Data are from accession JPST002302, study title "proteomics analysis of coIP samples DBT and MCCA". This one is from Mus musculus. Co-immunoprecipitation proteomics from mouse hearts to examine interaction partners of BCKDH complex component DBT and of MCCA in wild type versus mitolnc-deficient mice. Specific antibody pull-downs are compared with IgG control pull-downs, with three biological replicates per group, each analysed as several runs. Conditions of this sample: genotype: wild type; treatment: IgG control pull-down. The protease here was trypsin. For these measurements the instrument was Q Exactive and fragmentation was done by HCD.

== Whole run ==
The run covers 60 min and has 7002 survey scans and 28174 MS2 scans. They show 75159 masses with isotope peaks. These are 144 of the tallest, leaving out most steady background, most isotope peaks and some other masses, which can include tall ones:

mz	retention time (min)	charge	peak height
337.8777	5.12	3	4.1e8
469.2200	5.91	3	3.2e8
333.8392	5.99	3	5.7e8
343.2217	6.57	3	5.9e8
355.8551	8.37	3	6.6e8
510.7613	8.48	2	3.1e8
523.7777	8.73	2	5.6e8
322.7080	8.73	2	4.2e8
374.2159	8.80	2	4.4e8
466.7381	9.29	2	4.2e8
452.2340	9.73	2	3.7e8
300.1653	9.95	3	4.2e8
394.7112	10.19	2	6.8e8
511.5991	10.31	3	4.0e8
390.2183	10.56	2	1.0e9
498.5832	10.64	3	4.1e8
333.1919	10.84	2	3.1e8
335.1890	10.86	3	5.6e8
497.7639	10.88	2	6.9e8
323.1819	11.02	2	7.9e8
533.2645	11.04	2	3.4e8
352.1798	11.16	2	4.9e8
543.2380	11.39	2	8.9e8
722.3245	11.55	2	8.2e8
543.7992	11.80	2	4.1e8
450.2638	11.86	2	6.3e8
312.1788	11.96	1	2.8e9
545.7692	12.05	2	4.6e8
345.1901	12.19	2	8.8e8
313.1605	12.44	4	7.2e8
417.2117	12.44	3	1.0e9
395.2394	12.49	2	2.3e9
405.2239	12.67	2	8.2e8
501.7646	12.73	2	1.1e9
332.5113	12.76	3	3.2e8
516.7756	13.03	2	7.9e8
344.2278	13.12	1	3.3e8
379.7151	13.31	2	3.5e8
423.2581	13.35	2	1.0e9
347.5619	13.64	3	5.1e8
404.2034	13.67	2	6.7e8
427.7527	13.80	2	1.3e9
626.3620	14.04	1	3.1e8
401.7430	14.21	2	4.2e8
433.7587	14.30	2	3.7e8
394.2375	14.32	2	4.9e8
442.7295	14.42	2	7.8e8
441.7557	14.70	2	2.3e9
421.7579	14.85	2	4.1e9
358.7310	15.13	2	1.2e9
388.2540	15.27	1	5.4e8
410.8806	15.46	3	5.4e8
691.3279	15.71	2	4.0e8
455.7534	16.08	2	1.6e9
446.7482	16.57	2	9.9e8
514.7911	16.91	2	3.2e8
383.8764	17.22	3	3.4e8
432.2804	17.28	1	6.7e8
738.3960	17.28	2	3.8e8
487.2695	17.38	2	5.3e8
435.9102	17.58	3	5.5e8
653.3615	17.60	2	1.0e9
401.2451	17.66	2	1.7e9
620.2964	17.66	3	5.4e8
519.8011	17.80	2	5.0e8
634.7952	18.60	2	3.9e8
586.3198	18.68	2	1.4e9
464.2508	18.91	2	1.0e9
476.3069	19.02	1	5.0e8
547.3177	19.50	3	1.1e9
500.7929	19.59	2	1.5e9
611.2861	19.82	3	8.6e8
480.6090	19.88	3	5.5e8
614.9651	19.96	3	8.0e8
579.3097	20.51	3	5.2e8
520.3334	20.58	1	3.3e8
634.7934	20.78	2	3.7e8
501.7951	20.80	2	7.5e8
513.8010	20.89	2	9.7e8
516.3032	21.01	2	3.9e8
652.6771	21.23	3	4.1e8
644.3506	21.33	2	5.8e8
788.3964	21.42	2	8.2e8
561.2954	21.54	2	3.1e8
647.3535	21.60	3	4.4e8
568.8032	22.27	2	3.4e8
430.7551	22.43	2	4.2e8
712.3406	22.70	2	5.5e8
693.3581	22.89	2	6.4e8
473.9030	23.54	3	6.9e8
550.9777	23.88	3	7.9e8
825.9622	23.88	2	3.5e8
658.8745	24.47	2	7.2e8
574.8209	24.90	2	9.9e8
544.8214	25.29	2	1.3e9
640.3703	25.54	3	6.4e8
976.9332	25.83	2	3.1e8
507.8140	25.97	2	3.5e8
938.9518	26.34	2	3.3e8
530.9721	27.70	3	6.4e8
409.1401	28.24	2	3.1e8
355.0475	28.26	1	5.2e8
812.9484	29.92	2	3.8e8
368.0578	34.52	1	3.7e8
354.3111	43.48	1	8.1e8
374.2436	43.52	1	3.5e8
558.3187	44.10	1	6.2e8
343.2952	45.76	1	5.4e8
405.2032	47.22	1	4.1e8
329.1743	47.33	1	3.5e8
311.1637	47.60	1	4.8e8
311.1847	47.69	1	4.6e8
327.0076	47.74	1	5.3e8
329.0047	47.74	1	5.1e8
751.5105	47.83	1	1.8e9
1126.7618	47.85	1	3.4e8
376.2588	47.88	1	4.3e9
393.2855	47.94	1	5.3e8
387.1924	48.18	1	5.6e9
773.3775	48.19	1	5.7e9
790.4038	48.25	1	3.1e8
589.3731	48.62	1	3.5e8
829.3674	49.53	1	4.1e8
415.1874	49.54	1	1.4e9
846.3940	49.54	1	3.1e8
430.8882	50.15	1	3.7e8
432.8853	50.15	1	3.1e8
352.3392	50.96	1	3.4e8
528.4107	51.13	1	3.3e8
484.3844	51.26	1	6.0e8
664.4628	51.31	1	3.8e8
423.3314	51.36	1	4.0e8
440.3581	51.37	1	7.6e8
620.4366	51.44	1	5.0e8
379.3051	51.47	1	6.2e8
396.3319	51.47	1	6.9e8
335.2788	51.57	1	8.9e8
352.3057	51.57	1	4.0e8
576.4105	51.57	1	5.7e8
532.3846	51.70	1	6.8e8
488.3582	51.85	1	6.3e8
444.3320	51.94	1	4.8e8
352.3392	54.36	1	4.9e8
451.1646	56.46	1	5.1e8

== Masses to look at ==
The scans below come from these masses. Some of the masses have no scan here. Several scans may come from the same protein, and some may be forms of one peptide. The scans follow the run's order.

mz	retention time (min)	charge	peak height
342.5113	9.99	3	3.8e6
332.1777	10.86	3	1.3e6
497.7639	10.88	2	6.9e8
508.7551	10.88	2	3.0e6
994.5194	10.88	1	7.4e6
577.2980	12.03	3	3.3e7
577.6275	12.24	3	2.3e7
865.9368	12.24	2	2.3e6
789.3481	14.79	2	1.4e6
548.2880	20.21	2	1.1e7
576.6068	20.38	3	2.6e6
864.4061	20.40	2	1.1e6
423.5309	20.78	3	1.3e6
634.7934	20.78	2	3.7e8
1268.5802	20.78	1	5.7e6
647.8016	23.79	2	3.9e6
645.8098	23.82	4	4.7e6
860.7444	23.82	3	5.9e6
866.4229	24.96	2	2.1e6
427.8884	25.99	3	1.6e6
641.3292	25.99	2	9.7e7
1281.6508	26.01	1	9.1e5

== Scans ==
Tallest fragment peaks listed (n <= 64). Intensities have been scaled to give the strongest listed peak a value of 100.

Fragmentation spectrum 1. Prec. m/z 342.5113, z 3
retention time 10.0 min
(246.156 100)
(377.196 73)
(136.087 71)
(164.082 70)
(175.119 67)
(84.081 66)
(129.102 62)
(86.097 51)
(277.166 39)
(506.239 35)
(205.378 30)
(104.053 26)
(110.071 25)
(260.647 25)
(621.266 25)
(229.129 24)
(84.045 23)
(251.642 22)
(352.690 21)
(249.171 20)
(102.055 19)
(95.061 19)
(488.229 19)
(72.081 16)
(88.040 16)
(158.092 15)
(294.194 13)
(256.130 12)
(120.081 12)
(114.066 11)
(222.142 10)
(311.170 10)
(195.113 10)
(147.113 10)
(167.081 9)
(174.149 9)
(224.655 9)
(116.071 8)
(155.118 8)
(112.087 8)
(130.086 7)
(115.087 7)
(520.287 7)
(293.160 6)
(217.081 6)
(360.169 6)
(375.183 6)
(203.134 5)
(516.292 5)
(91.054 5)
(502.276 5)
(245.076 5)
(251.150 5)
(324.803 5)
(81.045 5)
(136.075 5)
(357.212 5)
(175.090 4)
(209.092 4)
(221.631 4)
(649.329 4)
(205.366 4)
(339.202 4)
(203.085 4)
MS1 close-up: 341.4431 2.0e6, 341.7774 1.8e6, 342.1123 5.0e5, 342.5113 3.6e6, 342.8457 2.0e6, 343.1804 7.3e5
Annotation: 175.12 -> y1 +R | 246.16 -> y2 +A | 377.20 -> y3 +M | 506.24 -> y4 +E | 621.27 -> y5 +D | 375.18 -> y6++ +K | 164.08 -> b1 +[Delta:H(2)C(2)]-H | 277.17 -> b2 +L | 203.13 -> b3++ +K | 520.29 -> b4 +D | 260.65 -> b4++ | 649.33 -> b5 +E | 158.09 -> y1-NH3 | 229.13 -> y2-NH3 | 360.17 -> y3-NH3 | 488.23 -> y4-H2O | 502.28 -> b4-H2O | 251.64 -> b4-H2O++ | 136.09 -> a1 | 249.17 -> a2 | 175.09 -> int(MA-CO) | 203.09 -> int(MA) | 217.08 -> int(DE-CO) | 245.08 -> int(DE) | 357.21 -> int(LKD) | 84.05 -> immonium E-H2O | 84.08 -> immonium K-NH3 | 86.10 -> immonium L/I | 88.04 -> immonium D | 102.06 -> immonium E | 104.05 -> immonium M | 110.07 -> immonium H | 112.09 -> immonium R-NH3
Proposed peptides:
* [Delta:H(2)C(2)]-HLKDEMAR [strong]
Source protein: Desmin (Des, P31001)

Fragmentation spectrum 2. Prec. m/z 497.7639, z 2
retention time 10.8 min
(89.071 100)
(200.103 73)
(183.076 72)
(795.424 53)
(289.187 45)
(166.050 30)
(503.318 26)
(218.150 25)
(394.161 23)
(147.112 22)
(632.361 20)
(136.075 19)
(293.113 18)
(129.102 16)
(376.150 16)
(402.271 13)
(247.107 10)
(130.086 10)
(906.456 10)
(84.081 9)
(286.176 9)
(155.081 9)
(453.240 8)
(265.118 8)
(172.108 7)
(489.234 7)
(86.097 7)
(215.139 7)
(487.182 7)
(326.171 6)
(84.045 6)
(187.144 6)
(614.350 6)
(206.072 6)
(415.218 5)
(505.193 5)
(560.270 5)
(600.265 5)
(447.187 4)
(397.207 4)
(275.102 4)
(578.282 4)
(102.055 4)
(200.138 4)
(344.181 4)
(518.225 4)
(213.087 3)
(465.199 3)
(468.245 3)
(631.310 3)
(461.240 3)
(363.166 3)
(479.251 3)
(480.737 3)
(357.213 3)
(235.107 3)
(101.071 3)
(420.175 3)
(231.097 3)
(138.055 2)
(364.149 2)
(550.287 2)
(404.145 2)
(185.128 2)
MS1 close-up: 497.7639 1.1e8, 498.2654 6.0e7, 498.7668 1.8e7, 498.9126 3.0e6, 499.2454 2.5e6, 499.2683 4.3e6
Annotation: 147.11 -> y1 +K | 218.15 -> y2 +A | 289.19 -> y3 +A | 402.27 -> y4 +I | 503.32 -> y5 +T | 632.36 -> y6 +E | 795.42 -> y7 +Y | 200.10 -> b2 +AQ | 363.17 -> b3 +Y | 129.10 -> y1-H2O | 130.09 -> y1-NH3 | 200.14 -> y2-H2O | 614.35 -> y6-H2O | 906.46 -> y8-NH3 | 453.24 -> y8-H2O++ | 183.08 -> b2-NH3 | 172.11 -> a2 | 185.13 -> int(IA) | 187.14 -> int(TI-CO) | 213.09 -> int(ET-H2O) | 215.14 -> int(TI) | 231.10 -> int(ET) | 265.12 -> int(YE-CO) | 275.10 -> int(YE-H2O) | 286.18 -> int(TIA) | 293.11 -> int(YE) | 326.17 -> int(ETI-H2O) | 344.18 -> int(ETI) | 357.21 -> int(TIAA) | 376.15 -> int(YET-H2O) | 394.16 -> int(YET) | 415.22 -> int(ETIA) | 84.05 -> immonium E-H2O | 84.08 -> immonium K-NH3 | 86.10 -> immonium L/I | 101.07 -> immonium Q | 102.06 -> immonium E | 136.08 -> immonium Y
Proposed peptides:
* AQYETIAAK [very strong]
Source protein: Desmin (Des, P31001)

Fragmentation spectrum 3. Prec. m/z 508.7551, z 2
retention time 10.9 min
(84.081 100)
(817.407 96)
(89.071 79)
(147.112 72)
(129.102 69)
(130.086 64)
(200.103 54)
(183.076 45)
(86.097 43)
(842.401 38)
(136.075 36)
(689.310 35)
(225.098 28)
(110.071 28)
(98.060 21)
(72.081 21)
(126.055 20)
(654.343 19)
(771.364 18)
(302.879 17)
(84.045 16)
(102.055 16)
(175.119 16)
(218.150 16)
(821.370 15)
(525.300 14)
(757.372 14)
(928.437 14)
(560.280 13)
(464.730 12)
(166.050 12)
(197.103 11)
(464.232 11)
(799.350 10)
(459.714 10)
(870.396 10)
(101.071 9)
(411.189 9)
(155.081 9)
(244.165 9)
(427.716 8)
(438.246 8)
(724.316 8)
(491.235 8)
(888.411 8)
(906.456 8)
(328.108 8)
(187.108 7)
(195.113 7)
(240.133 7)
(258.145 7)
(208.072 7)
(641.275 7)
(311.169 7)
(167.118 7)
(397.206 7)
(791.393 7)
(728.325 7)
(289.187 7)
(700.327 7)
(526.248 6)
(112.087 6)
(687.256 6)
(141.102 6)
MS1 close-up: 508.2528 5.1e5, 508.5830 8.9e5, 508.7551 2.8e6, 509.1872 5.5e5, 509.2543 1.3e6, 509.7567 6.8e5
Relative to scan 2, the neutral mass is about 21.98 Da heavier. Recurring here: that scan's b2, y1, y2 and y3. Shifted by that mass: scan 2's y6 to 654.34, y7 to 817.41.
Annotation: 147.11 -> y1 +K | 218.15 -> y2 +A | 289.19 -> y3 +A | 654.34 -> y6 +E[Cation:Na]TI | 817.41 -> y7 +Y | 200.10 -> b2 +AQ | 728.33 -> b6 | 870.40 -> b8 +AA | 129.10 -> y1-H2O | 130.09 -> y1-NH3 | 928.44 -> y8-NH3 | 464.23 -> y8-H2O++ | 183.08 -> b2-NH3 | 700.33 -> a6 | 842.40 -> a8 | 84.05 -> immonium Q-NH3 | 84.08 -> immonium K-NH3 | 86.10 -> immonium L/I | 101.07 -> immonium Q | 136.08 -> immonium Y | 464.73 -> y8-H2O++ M+1
Proposed peptides:
* AQYETIAAK with a sodium ion in place of a proton (+21.982 Da) (unlocalised) [strong]
Source protein: Desmin (Des, P31001)

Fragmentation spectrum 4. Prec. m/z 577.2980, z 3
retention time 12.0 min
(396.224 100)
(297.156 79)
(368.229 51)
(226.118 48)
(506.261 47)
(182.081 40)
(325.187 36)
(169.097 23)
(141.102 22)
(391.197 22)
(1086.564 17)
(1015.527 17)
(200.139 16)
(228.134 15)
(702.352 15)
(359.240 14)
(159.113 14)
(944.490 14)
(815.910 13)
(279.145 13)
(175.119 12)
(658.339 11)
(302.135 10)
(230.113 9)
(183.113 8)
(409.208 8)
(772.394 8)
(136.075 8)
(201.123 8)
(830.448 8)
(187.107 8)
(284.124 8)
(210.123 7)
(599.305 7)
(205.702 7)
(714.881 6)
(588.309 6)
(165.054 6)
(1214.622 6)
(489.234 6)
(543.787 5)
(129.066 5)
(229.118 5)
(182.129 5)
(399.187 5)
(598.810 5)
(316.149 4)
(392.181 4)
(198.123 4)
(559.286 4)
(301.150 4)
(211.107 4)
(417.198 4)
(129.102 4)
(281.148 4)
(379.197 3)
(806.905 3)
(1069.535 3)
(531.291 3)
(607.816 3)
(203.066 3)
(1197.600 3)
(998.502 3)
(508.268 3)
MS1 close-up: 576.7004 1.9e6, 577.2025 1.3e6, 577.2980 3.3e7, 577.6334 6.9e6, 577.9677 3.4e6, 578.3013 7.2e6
Annotation: 175.12 -> y1 +R | 359.24 -> y3 +AL | 588.31 -> y5 +ND | 702.35 -> y6 +N | 830.45 -> y7 +K | 944.49 -> y8 +N | 1015.53 -> y9 +A | 508.27 -> y9++ | 1086.56 -> y10 +A | 543.79 -> y10++ | 1214.62 -> y11 +Q | 607.82 -> y11++ | 658.34 -> y12++ +T | 714.88 -> y13++ +L | 772.39 -> y14++ +D | 815.91 -> y15++ +S | 187.11 -> b2 +VS | 302.14 -> b3 +D | 998.50 -> y9-NH3 | 1069.54 -> y10-NH3 | 1197.60 -> y11-NH3 | 598.81 -> y11-H2O++ | 599.31 -> y11-NH3++ | 806.91 -> y15-H2O++ | 169.10 -> b2-H2O | 284.12 -> b3-H2O | 506.26 -> b10-NH3++ | 159.11 -> a2 | 301.15 -> int(TQA) | 316.15 -> int(SDL) | 417.20 -> int(SDLT)
Proposed peptides:
* VSDLTQAANKNNDALR [very strong]
Source protein: Desmin (Des, P31001)

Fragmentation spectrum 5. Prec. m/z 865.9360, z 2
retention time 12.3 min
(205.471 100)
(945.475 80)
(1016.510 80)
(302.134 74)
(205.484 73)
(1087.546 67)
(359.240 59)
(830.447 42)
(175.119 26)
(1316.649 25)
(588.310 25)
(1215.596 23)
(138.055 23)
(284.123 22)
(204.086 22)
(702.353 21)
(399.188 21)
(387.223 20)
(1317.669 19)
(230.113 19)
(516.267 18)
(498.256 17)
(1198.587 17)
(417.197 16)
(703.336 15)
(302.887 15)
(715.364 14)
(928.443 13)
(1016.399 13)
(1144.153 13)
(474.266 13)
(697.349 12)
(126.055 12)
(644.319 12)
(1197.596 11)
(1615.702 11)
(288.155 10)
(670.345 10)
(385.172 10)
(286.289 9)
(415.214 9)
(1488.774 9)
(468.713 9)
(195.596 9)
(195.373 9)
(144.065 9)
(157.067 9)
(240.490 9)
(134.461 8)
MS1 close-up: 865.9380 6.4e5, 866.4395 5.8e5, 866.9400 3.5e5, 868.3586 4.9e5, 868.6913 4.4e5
Relative to scan 4, the neutral mass is about 0.99 Da heavier. The peaks in common include scan 4's b3, y1, y3, y5, y6 and y7. Shifted by that mass: that scan's y8 to 945.48, y9 to 1016.51, y10 to 1087.55, y11 to 1215.60.
Annotation: 175.12 -> y1 +R | 359.24 -> y3 +AL | 474.27 -> y4 +D | 588.31 -> y5 +N | 702.35 -> y6 +N | 830.45 -> y7 +K | 945.48 -> y8 +N[Deamidated] | 1016.51 -> y9 +A | 1087.55 -> y10 +A | 1215.60 -> y11 +Q | 1316.65 -> y12 +T | 302.13 -> b3 +VSD | 415.21 -> b4 +L | 516.27 -> b5 +T | 644.32 -> b6 +Q | 715.36 -> b7 +A | 928.44 -> y8-NH3 | 1197.60 -> y11-H2O | 1198.59 -> y11-NH3 | 284.12 -> b3-H2O | 498.26 -> b5-H2O | 697.35 -> b7-H2O | 387.22 -> a4 | 230.11 -> int(TQ) | 417.20 -> int(SDLT)
Proposed peptides:
* VSDLTQAAN[Deamidated]KNNDALR [strong]
* VSDLTQAANKN[Deamidated]NDALR [very weak]
Source protein: Desmin (Des, P31001)

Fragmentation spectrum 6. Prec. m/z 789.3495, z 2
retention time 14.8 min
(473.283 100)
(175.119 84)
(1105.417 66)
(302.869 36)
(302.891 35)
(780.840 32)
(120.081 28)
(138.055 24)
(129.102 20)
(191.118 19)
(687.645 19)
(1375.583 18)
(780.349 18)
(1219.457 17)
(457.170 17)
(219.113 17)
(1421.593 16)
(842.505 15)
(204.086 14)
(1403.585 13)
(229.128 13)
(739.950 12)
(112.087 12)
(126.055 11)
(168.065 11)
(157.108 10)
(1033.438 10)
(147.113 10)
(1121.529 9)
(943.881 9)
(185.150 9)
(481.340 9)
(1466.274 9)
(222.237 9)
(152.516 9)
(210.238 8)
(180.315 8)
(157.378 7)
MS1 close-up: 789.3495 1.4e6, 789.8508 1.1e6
Annotation: none made
Proposed peptides: none found

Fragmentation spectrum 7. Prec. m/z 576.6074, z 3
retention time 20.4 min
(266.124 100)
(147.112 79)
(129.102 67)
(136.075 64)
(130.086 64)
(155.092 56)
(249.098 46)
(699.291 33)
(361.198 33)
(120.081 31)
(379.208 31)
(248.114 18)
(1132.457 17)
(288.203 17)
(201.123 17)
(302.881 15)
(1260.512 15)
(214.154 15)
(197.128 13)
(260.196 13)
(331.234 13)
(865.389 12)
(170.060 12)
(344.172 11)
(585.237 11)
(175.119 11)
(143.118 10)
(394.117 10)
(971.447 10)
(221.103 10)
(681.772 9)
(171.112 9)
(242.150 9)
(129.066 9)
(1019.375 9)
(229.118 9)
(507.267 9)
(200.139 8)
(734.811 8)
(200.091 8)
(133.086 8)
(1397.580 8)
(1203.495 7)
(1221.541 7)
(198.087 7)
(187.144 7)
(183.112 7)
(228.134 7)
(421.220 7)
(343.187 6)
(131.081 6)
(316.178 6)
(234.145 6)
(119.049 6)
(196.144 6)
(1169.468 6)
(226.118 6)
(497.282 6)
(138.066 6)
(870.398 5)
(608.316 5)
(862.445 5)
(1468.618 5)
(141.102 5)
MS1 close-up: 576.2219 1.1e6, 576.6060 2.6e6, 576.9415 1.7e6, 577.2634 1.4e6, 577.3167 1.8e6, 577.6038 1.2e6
Annotation: 147.11 -> y1 +K | 260.20 -> y2 +L | 331.23 -> y3 +A | 870.40 -> y7 | 971.45 -> y8 +T | 1221.54 -> y10 +SY | 266.12 -> b2 +HQ | 379.21 -> b3 +I | 507.27 -> b4 +Q | 1169.47 -> b9 | 585.24 -> b9++ | 1397.58 -> b11 +ID | 699.29 -> b11++ | 1468.62 -> b12 +A | 734.81 -> b12++ | 129.10 -> y1-H2O | 130.09 -> y1-NH3 | 248.11 -> b2-H2O | 249.10 -> b2-NH3 | 361.20 -> b3-H2O | 201.12 -> int(ID-CO) | 214.15 -> int(QI-CO) | 229.12 -> int(ID) | 242.15 -> int(QI) | 136.08 -> immonium Y
Proposed peptides:
* HQIQSYTC[Carbamidomethyl]EIDALK with a sodium ion in place of a proton (+21.982 Da); the site is not settled [strong]
Source protein: Desmin (Des, P31001)

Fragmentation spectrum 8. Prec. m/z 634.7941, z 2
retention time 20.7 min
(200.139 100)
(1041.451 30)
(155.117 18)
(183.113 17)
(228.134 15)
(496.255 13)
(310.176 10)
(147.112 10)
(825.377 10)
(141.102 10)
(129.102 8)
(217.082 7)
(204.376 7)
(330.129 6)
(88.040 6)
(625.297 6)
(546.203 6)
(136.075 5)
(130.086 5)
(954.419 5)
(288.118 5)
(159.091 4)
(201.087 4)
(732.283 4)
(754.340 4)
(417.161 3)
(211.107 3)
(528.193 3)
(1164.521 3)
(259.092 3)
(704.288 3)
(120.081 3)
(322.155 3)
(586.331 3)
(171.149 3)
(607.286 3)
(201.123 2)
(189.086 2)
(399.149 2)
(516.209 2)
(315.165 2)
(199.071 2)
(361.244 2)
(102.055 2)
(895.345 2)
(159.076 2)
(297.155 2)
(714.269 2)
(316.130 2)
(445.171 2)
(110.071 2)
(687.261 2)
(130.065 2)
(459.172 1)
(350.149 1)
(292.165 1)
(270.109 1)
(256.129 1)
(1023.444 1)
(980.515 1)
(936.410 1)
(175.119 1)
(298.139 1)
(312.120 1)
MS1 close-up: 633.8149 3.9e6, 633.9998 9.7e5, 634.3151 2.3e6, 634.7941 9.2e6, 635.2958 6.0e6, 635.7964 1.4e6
Annotation: 147.11 -> y1 +K | 310.18 -> y2 +Y | 496.26 -> y3 +W | 625.30 -> y4 +E | 754.34 -> y5 +E | 825.38 -> y6 +A | 954.42 -> y7 +E | 1041.45 -> y8 +S | 228.13 -> b2 +NI | 315.17 -> b3 +S | 129.10 -> y1-H2O | 130.09 -> y1-NH3 | 292.17 -> y2-H2O | 607.29 -> y4-H2O | 936.41 -> y7-H2O | 1023.44 -> y8-H2O | 211.11 -> b2-NH3 | 297.16 -> b3-H2O | 298.14 -> b3-NH3 | 200.14 -> a2 | 183.11 -> int(IS-H2O) | 189.09 -> int(SE-CO) | 199.07 -> int(SE-H2O) | 201.09 -> int(EA) | 201.12 -> int(IS) | 217.08 -> int(SE) | 259.09 -> int(EE) | 270.11 -> int(SEA-H2O) | 288.12 -> int(SEA) | 312.12 -> int(EAE-H2O) | 316.13 -> int(EW) | 322.16 -> int(WY-CO) | 330.13 -> int(EAE) | 350.15 -> int(WY) | 417.16 -> int(SEAE) | 445.17 -> int(EEW) | 459.17 -> int(EAEE) | 516.21 -> int(AEEW) | 102.06 -> immonium E | 136.08 -> immonium Y | 159.09 -> immonium W
Proposed peptides:
* NISEAEEWYK [very strong]
Source protein: Desmin (Des, P31001)

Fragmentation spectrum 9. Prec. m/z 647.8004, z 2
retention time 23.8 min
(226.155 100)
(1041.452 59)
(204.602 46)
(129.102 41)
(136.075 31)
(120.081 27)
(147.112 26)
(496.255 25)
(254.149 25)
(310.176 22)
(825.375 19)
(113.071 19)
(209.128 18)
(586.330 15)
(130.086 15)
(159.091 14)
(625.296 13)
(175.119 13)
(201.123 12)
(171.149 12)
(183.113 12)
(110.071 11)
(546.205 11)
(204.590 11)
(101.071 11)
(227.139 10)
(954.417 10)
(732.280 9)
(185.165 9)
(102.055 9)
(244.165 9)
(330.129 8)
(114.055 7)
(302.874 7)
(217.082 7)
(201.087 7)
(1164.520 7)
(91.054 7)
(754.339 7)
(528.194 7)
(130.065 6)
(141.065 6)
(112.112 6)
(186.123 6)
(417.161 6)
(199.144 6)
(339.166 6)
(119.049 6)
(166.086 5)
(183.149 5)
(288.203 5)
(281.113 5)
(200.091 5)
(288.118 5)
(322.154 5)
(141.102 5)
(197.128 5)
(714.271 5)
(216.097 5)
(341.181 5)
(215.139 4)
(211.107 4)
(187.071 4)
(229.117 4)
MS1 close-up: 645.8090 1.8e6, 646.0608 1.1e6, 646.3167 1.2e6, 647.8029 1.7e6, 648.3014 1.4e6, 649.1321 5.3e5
Relative to scan 8, this peptide measures about 26.01 Da heavier. Recurring here: that scan's y1, y2, y3, y4, y5, y6, y7 and y8. Moved by the same mass: that scan's b2 to 254.15, b3 to 341.18.
Annotation: 147.11 -> y1 +K | 310.18 -> y2 +Y | 496.26 -> y3 +W | 625.30 -> y4 +E | 754.34 -> y5 +E | 825.38 -> y6 +A | 954.42 -> y7 +E | 1041.45 -> y8 +S | 141.07 -> b1 +[Delta:H(2)C(2)]-N | 254.15 -> b2 +I | 341.18 -> b3 +S | 129.10 -> y1-H2O | 130.09 -> y1-NH3 | 113.07 -> a1 | 226.16 -> a2 | 183.11 -> int(IS-H2O) | 201.09 -> int(EA) | 201.12 -> int(IS) | 217.08 -> int(SE) | 288.12 -> int(SEA) | 330.13 -> int(EAE) | 417.16 -> int(SEAE) | 102.06 -> immonium E | 136.08 -> immonium Y | 159.09 -> immonium W
Proposed peptides:
* [Delta:H(2)C(2)]-NISEAEEWYK [strong]
Source protein: Desmin (Des, P31001)

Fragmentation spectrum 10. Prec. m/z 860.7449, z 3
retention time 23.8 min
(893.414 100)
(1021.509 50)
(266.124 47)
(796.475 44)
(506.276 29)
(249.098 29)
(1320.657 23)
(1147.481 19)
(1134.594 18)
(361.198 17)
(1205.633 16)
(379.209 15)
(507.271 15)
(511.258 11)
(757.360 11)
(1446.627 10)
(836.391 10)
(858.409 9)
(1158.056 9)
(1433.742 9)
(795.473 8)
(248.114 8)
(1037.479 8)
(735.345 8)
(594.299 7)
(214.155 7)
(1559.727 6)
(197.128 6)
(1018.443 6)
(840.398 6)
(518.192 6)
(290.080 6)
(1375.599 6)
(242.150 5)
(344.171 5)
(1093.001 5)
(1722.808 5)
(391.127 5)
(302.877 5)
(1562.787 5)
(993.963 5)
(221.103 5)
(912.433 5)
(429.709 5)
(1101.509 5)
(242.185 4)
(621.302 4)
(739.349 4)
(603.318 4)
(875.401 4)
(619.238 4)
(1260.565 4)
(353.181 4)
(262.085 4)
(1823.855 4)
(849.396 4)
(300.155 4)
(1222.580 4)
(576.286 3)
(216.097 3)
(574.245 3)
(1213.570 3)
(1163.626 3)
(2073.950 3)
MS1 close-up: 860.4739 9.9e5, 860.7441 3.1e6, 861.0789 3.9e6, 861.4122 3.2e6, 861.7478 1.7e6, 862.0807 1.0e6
Against scan 7, this peptide measures about 852.41 Da heavier. Recurring here: scan 7's b2, b3 and b4. Shifted by that mass: that scan's y7 to 1722.81 (y15 here), y8 to 1823.86 (y16 here), y10 to 2073.95 (y18 here).
Annotation: 506.28 -> y4 | 621.30 -> y5 +D | 735.35 -> y6 +N | 836.39 -> y7 +T | 893.41 -> y8 +G | 1021.51 -> y9 +K | 511.26 -> y9++ | 1134.59 -> y10 +L | 1205.63 -> y11 +A | 603.32 -> y11++ | 1320.66 -> y12 +D | 1433.74 -> y13 +I | 1562.79 -> y14 +E | 1722.81 -> y15 +C[Carbamidomethyl] | 1823.86 -> y16 +T | 912.43 -> y16++ | 993.96 -> y17++ +Y | 2073.95 -> y18 +S | 1037.48 -> y18++ | 1101.51 -> y19++ +Q | 1158.06 -> y20++ +I | 266.12 -> b2 +HQ | 379.21 -> b3 +I | 507.27 -> b4 +Q | 594.30 -> b5 +S | 757.36 -> b6 +Y | 858.41 -> b7 +T | 429.71 -> b7++ | 1018.44 -> b8 +C[Carbamidomethyl] | 1147.48 -> b9 +E | 574.25 -> b9++ | 1260.57 -> b10 +I | 1375.60 -> b11 +D | 1446.63 -> b12 +A | 1559.73 -> b13 +L | 875.40 -> y8-H2O | 1093.00 -> y19-NH3++ | 1213.57 -> y21-NH3++ | 248.11 -> b2-H2O | 249.10 -> b2-NH3 | 361.20 -> b3-H2O | 576.29 -> b5-H2O | 739.35 -> b6-H2O | 840.40 -> b7-H2O | 214.16 -> int(QI-CO) | 216.10 -> int(QS) | 242.15 -> int(QI) | 242.19 -> int(LK) | 262.09 -> int(TC[Carbamidomethyl]) | 290.08 -> int(C[Carbamidomethyl]E) | 300.16 -> int(IDA) | 391.13 -> int(TC[Carbamidomethyl]E) | 518.19 -> int(C[Carbamidomethyl]EID)
Proposed peptides:
* HQIQSYTC[Carbamidomethyl]EIDALKGTNDSLMR [very strong]
Source protein: Desmin (Des, P31001)

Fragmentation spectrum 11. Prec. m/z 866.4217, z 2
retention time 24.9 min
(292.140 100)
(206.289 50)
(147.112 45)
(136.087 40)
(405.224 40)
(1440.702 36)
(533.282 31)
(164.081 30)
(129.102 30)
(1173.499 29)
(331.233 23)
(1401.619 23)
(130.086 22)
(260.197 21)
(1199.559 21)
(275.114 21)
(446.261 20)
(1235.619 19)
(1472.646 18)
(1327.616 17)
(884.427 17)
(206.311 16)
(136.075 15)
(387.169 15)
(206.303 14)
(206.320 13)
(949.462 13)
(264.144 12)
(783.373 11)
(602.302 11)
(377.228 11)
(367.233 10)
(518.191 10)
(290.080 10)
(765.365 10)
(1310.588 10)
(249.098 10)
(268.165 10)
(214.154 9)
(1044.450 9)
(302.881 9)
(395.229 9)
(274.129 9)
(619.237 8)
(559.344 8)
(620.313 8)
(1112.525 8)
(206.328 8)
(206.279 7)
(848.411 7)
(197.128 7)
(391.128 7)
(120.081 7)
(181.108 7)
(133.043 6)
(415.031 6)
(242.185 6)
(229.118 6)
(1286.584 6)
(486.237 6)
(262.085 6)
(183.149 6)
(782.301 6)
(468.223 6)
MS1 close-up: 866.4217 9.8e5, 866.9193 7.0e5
Relative to scan 7, the neutral mass is about 4.03 Da heavier. Shared peaks include scan 7's y1, y2 and y3. Shifted by that mass: scan 7's b9 to 1173.50, b11 to 1401.62, b12 to 1472.65.
Annotation: 147.11 -> y1 +K | 260.20 -> y2 +L | 331.23 -> y3 +A | 446.26 -> y4 +D | 559.34 -> y5 +I | 848.41 -> y7 +C[Carbamidomethyl]E | 949.46 -> y8 +T | 1112.53 -> y9 +Y | 1199.56 -> y10 +S | 1327.62 -> y11 +Q | 1440.70 -> y12 +I | 164.08 -> b1 +[Delta:H(2)C(2)]-H | 292.14 -> b2 +Q | 405.22 -> b3 +I | 533.28 -> b4 +Q | 620.31 -> b5 +S | 783.37 -> b6 +Y | 884.43 -> b7 +T | 1044.45 -> b8 +C[Carbamidomethyl] | 1173.50 -> b9 +E | 1286.58 -> b10 +I | 1401.62 -> b11 +D | 1472.65 -> b12 +A | 129.10 -> y1-H2O | 130.09 -> y1-NH3 | 242.19 -> y2-H2O | 1310.59 -> y11-NH3 | 274.13 -> b2-H2O | 275.11 -> b2-NH3 | 602.30 -> b5-H2O | 765.37 -> b6-H2O | 136.09 -> a1 | 264.14 -> a2 | 377.23 -> a3 | 229.12 -> int(ID) | 262.09 -> int(TC[Carbamidomethyl]) | 290.08 -> int(C[Carbamidomethyl]E) | 391.13 -> int(TC[Carbamidomethyl]E) | 518.19 -> int(C[Carbamidomethyl]EID) | 133.04 -> immonium C(cam) | 136.08 -> immonium Y
Proposed peptides:
* [Delta:H(2)C(2)]-HQIQSYTC[Carbamidomethyl]EIDALK [strong]
Source protein: Desmin (Des, P31001)

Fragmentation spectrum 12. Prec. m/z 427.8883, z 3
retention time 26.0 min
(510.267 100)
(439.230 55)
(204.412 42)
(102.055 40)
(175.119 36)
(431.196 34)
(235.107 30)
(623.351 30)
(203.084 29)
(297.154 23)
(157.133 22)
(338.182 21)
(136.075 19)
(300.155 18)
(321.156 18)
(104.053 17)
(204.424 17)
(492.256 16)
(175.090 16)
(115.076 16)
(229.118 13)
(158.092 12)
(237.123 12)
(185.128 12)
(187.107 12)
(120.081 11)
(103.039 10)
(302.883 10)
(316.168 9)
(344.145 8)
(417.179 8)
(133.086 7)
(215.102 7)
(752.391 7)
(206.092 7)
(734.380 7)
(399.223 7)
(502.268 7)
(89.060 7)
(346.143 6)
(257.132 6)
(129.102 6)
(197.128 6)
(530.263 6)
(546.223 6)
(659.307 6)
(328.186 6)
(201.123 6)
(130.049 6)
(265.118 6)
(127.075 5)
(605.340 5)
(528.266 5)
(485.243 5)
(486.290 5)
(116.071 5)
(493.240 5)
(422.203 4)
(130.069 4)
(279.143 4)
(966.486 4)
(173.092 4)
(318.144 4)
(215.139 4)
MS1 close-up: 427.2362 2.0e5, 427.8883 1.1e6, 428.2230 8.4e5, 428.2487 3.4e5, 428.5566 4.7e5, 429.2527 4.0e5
Annotation: 175.12 -> y1 +R | 338.18 -> y2 +Y | 439.23 -> y3 +T | 510.27 -> y4 +A | 623.35 -> y5 +I | 752.39 -> y6 +E | 966.49 -> y8 +DV | 203.08 -> b2 +MA | 316.17 -> b3 +L | 431.20 -> b4 +D | 530.26 -> b5 +V | 659.31 -> b6 +E | 158.09 -> y1-NH3 | 321.16 -> y2-NH3 | 422.20 -> y3-NH3 | 492.26 -> y4-H2O | 493.24 -> y4-NH3 | 605.34 -> y5-H2O | 734.38 -> y6-H2O | 175.09 -> a2 | 502.27 -> a5 | 157.13 -> int(AL-CO) | 173.09 -> int(AT) | 185.13 -> int(AL) | 187.11 -> int(DV-CO) | 201.12 -> int(LD-CO) | 215.10 -> int(DV) | 229.12 -> int(LD) | 237.12 -> int(TY-CO) | 265.12 -> int(TY) | 300.16 -> int(ALD) | 328.19 -> int(LDV) | 344.15 -> int(DVE) | 399.22 -> int(ALDV) | 102.06 -> immonium E | 104.05 -> immonium M | 136.08 -> immonium Y
Proposed peptides:
* MALDVEIATYR [very strong]
Source protein: Desmin (Des, P31001)

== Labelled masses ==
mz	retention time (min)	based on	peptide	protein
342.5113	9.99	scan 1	[Delta:H(2)C(2)]-HLKDEMAR	Des
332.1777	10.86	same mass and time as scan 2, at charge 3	AQYETIAAK	Des
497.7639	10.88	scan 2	AQYETIAAK	Des
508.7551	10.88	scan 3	AQYETIAAK with a sodium ion in place of a proton (+21.982 Da) (unlocalised)	Des
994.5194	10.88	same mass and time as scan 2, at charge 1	AQYETIAAK	Des
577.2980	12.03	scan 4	VSDLTQAANKNNDALR	Des
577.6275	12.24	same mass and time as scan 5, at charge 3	VSDLTQAAN[Deamidated]KNNDALR (site uncertain)	Des
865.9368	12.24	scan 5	VSDLTQAAN[Deamidated]KNNDALR (site uncertain)	Des
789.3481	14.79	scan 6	unknown	-
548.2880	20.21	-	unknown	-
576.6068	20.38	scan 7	HQIQSYTC[Carbamidomethyl]EIDALK plus a sodium ion in place of a proton (+21.982 Da), site not determined	Des
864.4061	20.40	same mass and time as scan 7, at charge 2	HQIQSYTC[Carbamidomethyl]EIDALK + a sodium ion in place of a proton (+21.982 Da) (site open)	Des
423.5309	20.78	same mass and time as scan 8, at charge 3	NISEAEEWYK	Des
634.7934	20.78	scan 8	NISEAEEWYK	Des
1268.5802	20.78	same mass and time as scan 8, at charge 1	NISEAEEWYK	Des
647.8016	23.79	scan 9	[Delta:H(2)C(2)]-NISEAEEWYK	Des
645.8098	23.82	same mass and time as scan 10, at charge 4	HQIQSYTC[Carbamidomethyl]EIDALKGTNDSLMR	Des
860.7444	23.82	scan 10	HQIQSYTC[Carbamidomethyl]EIDALKGTNDSLMR	Des
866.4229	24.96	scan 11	[Delta:H(2)C(2)]-HQIQSYTC[Carbamidomethyl]EIDALK	Des
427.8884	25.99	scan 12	MALDVEIATYR	Des
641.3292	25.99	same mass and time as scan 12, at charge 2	MALDVEIATYR	Des
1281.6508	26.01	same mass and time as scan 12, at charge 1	MALDVEIATYR	Des

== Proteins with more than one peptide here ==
- Scans 1, 2, 3, 4, 5, 7, 8, 9, 10, 11 and 12: 7 peptides of Desmin (Des, P31001). These scans cover residues 278-296, 299-314, 325-346, 375-382 and 395-405 of its 469 residues.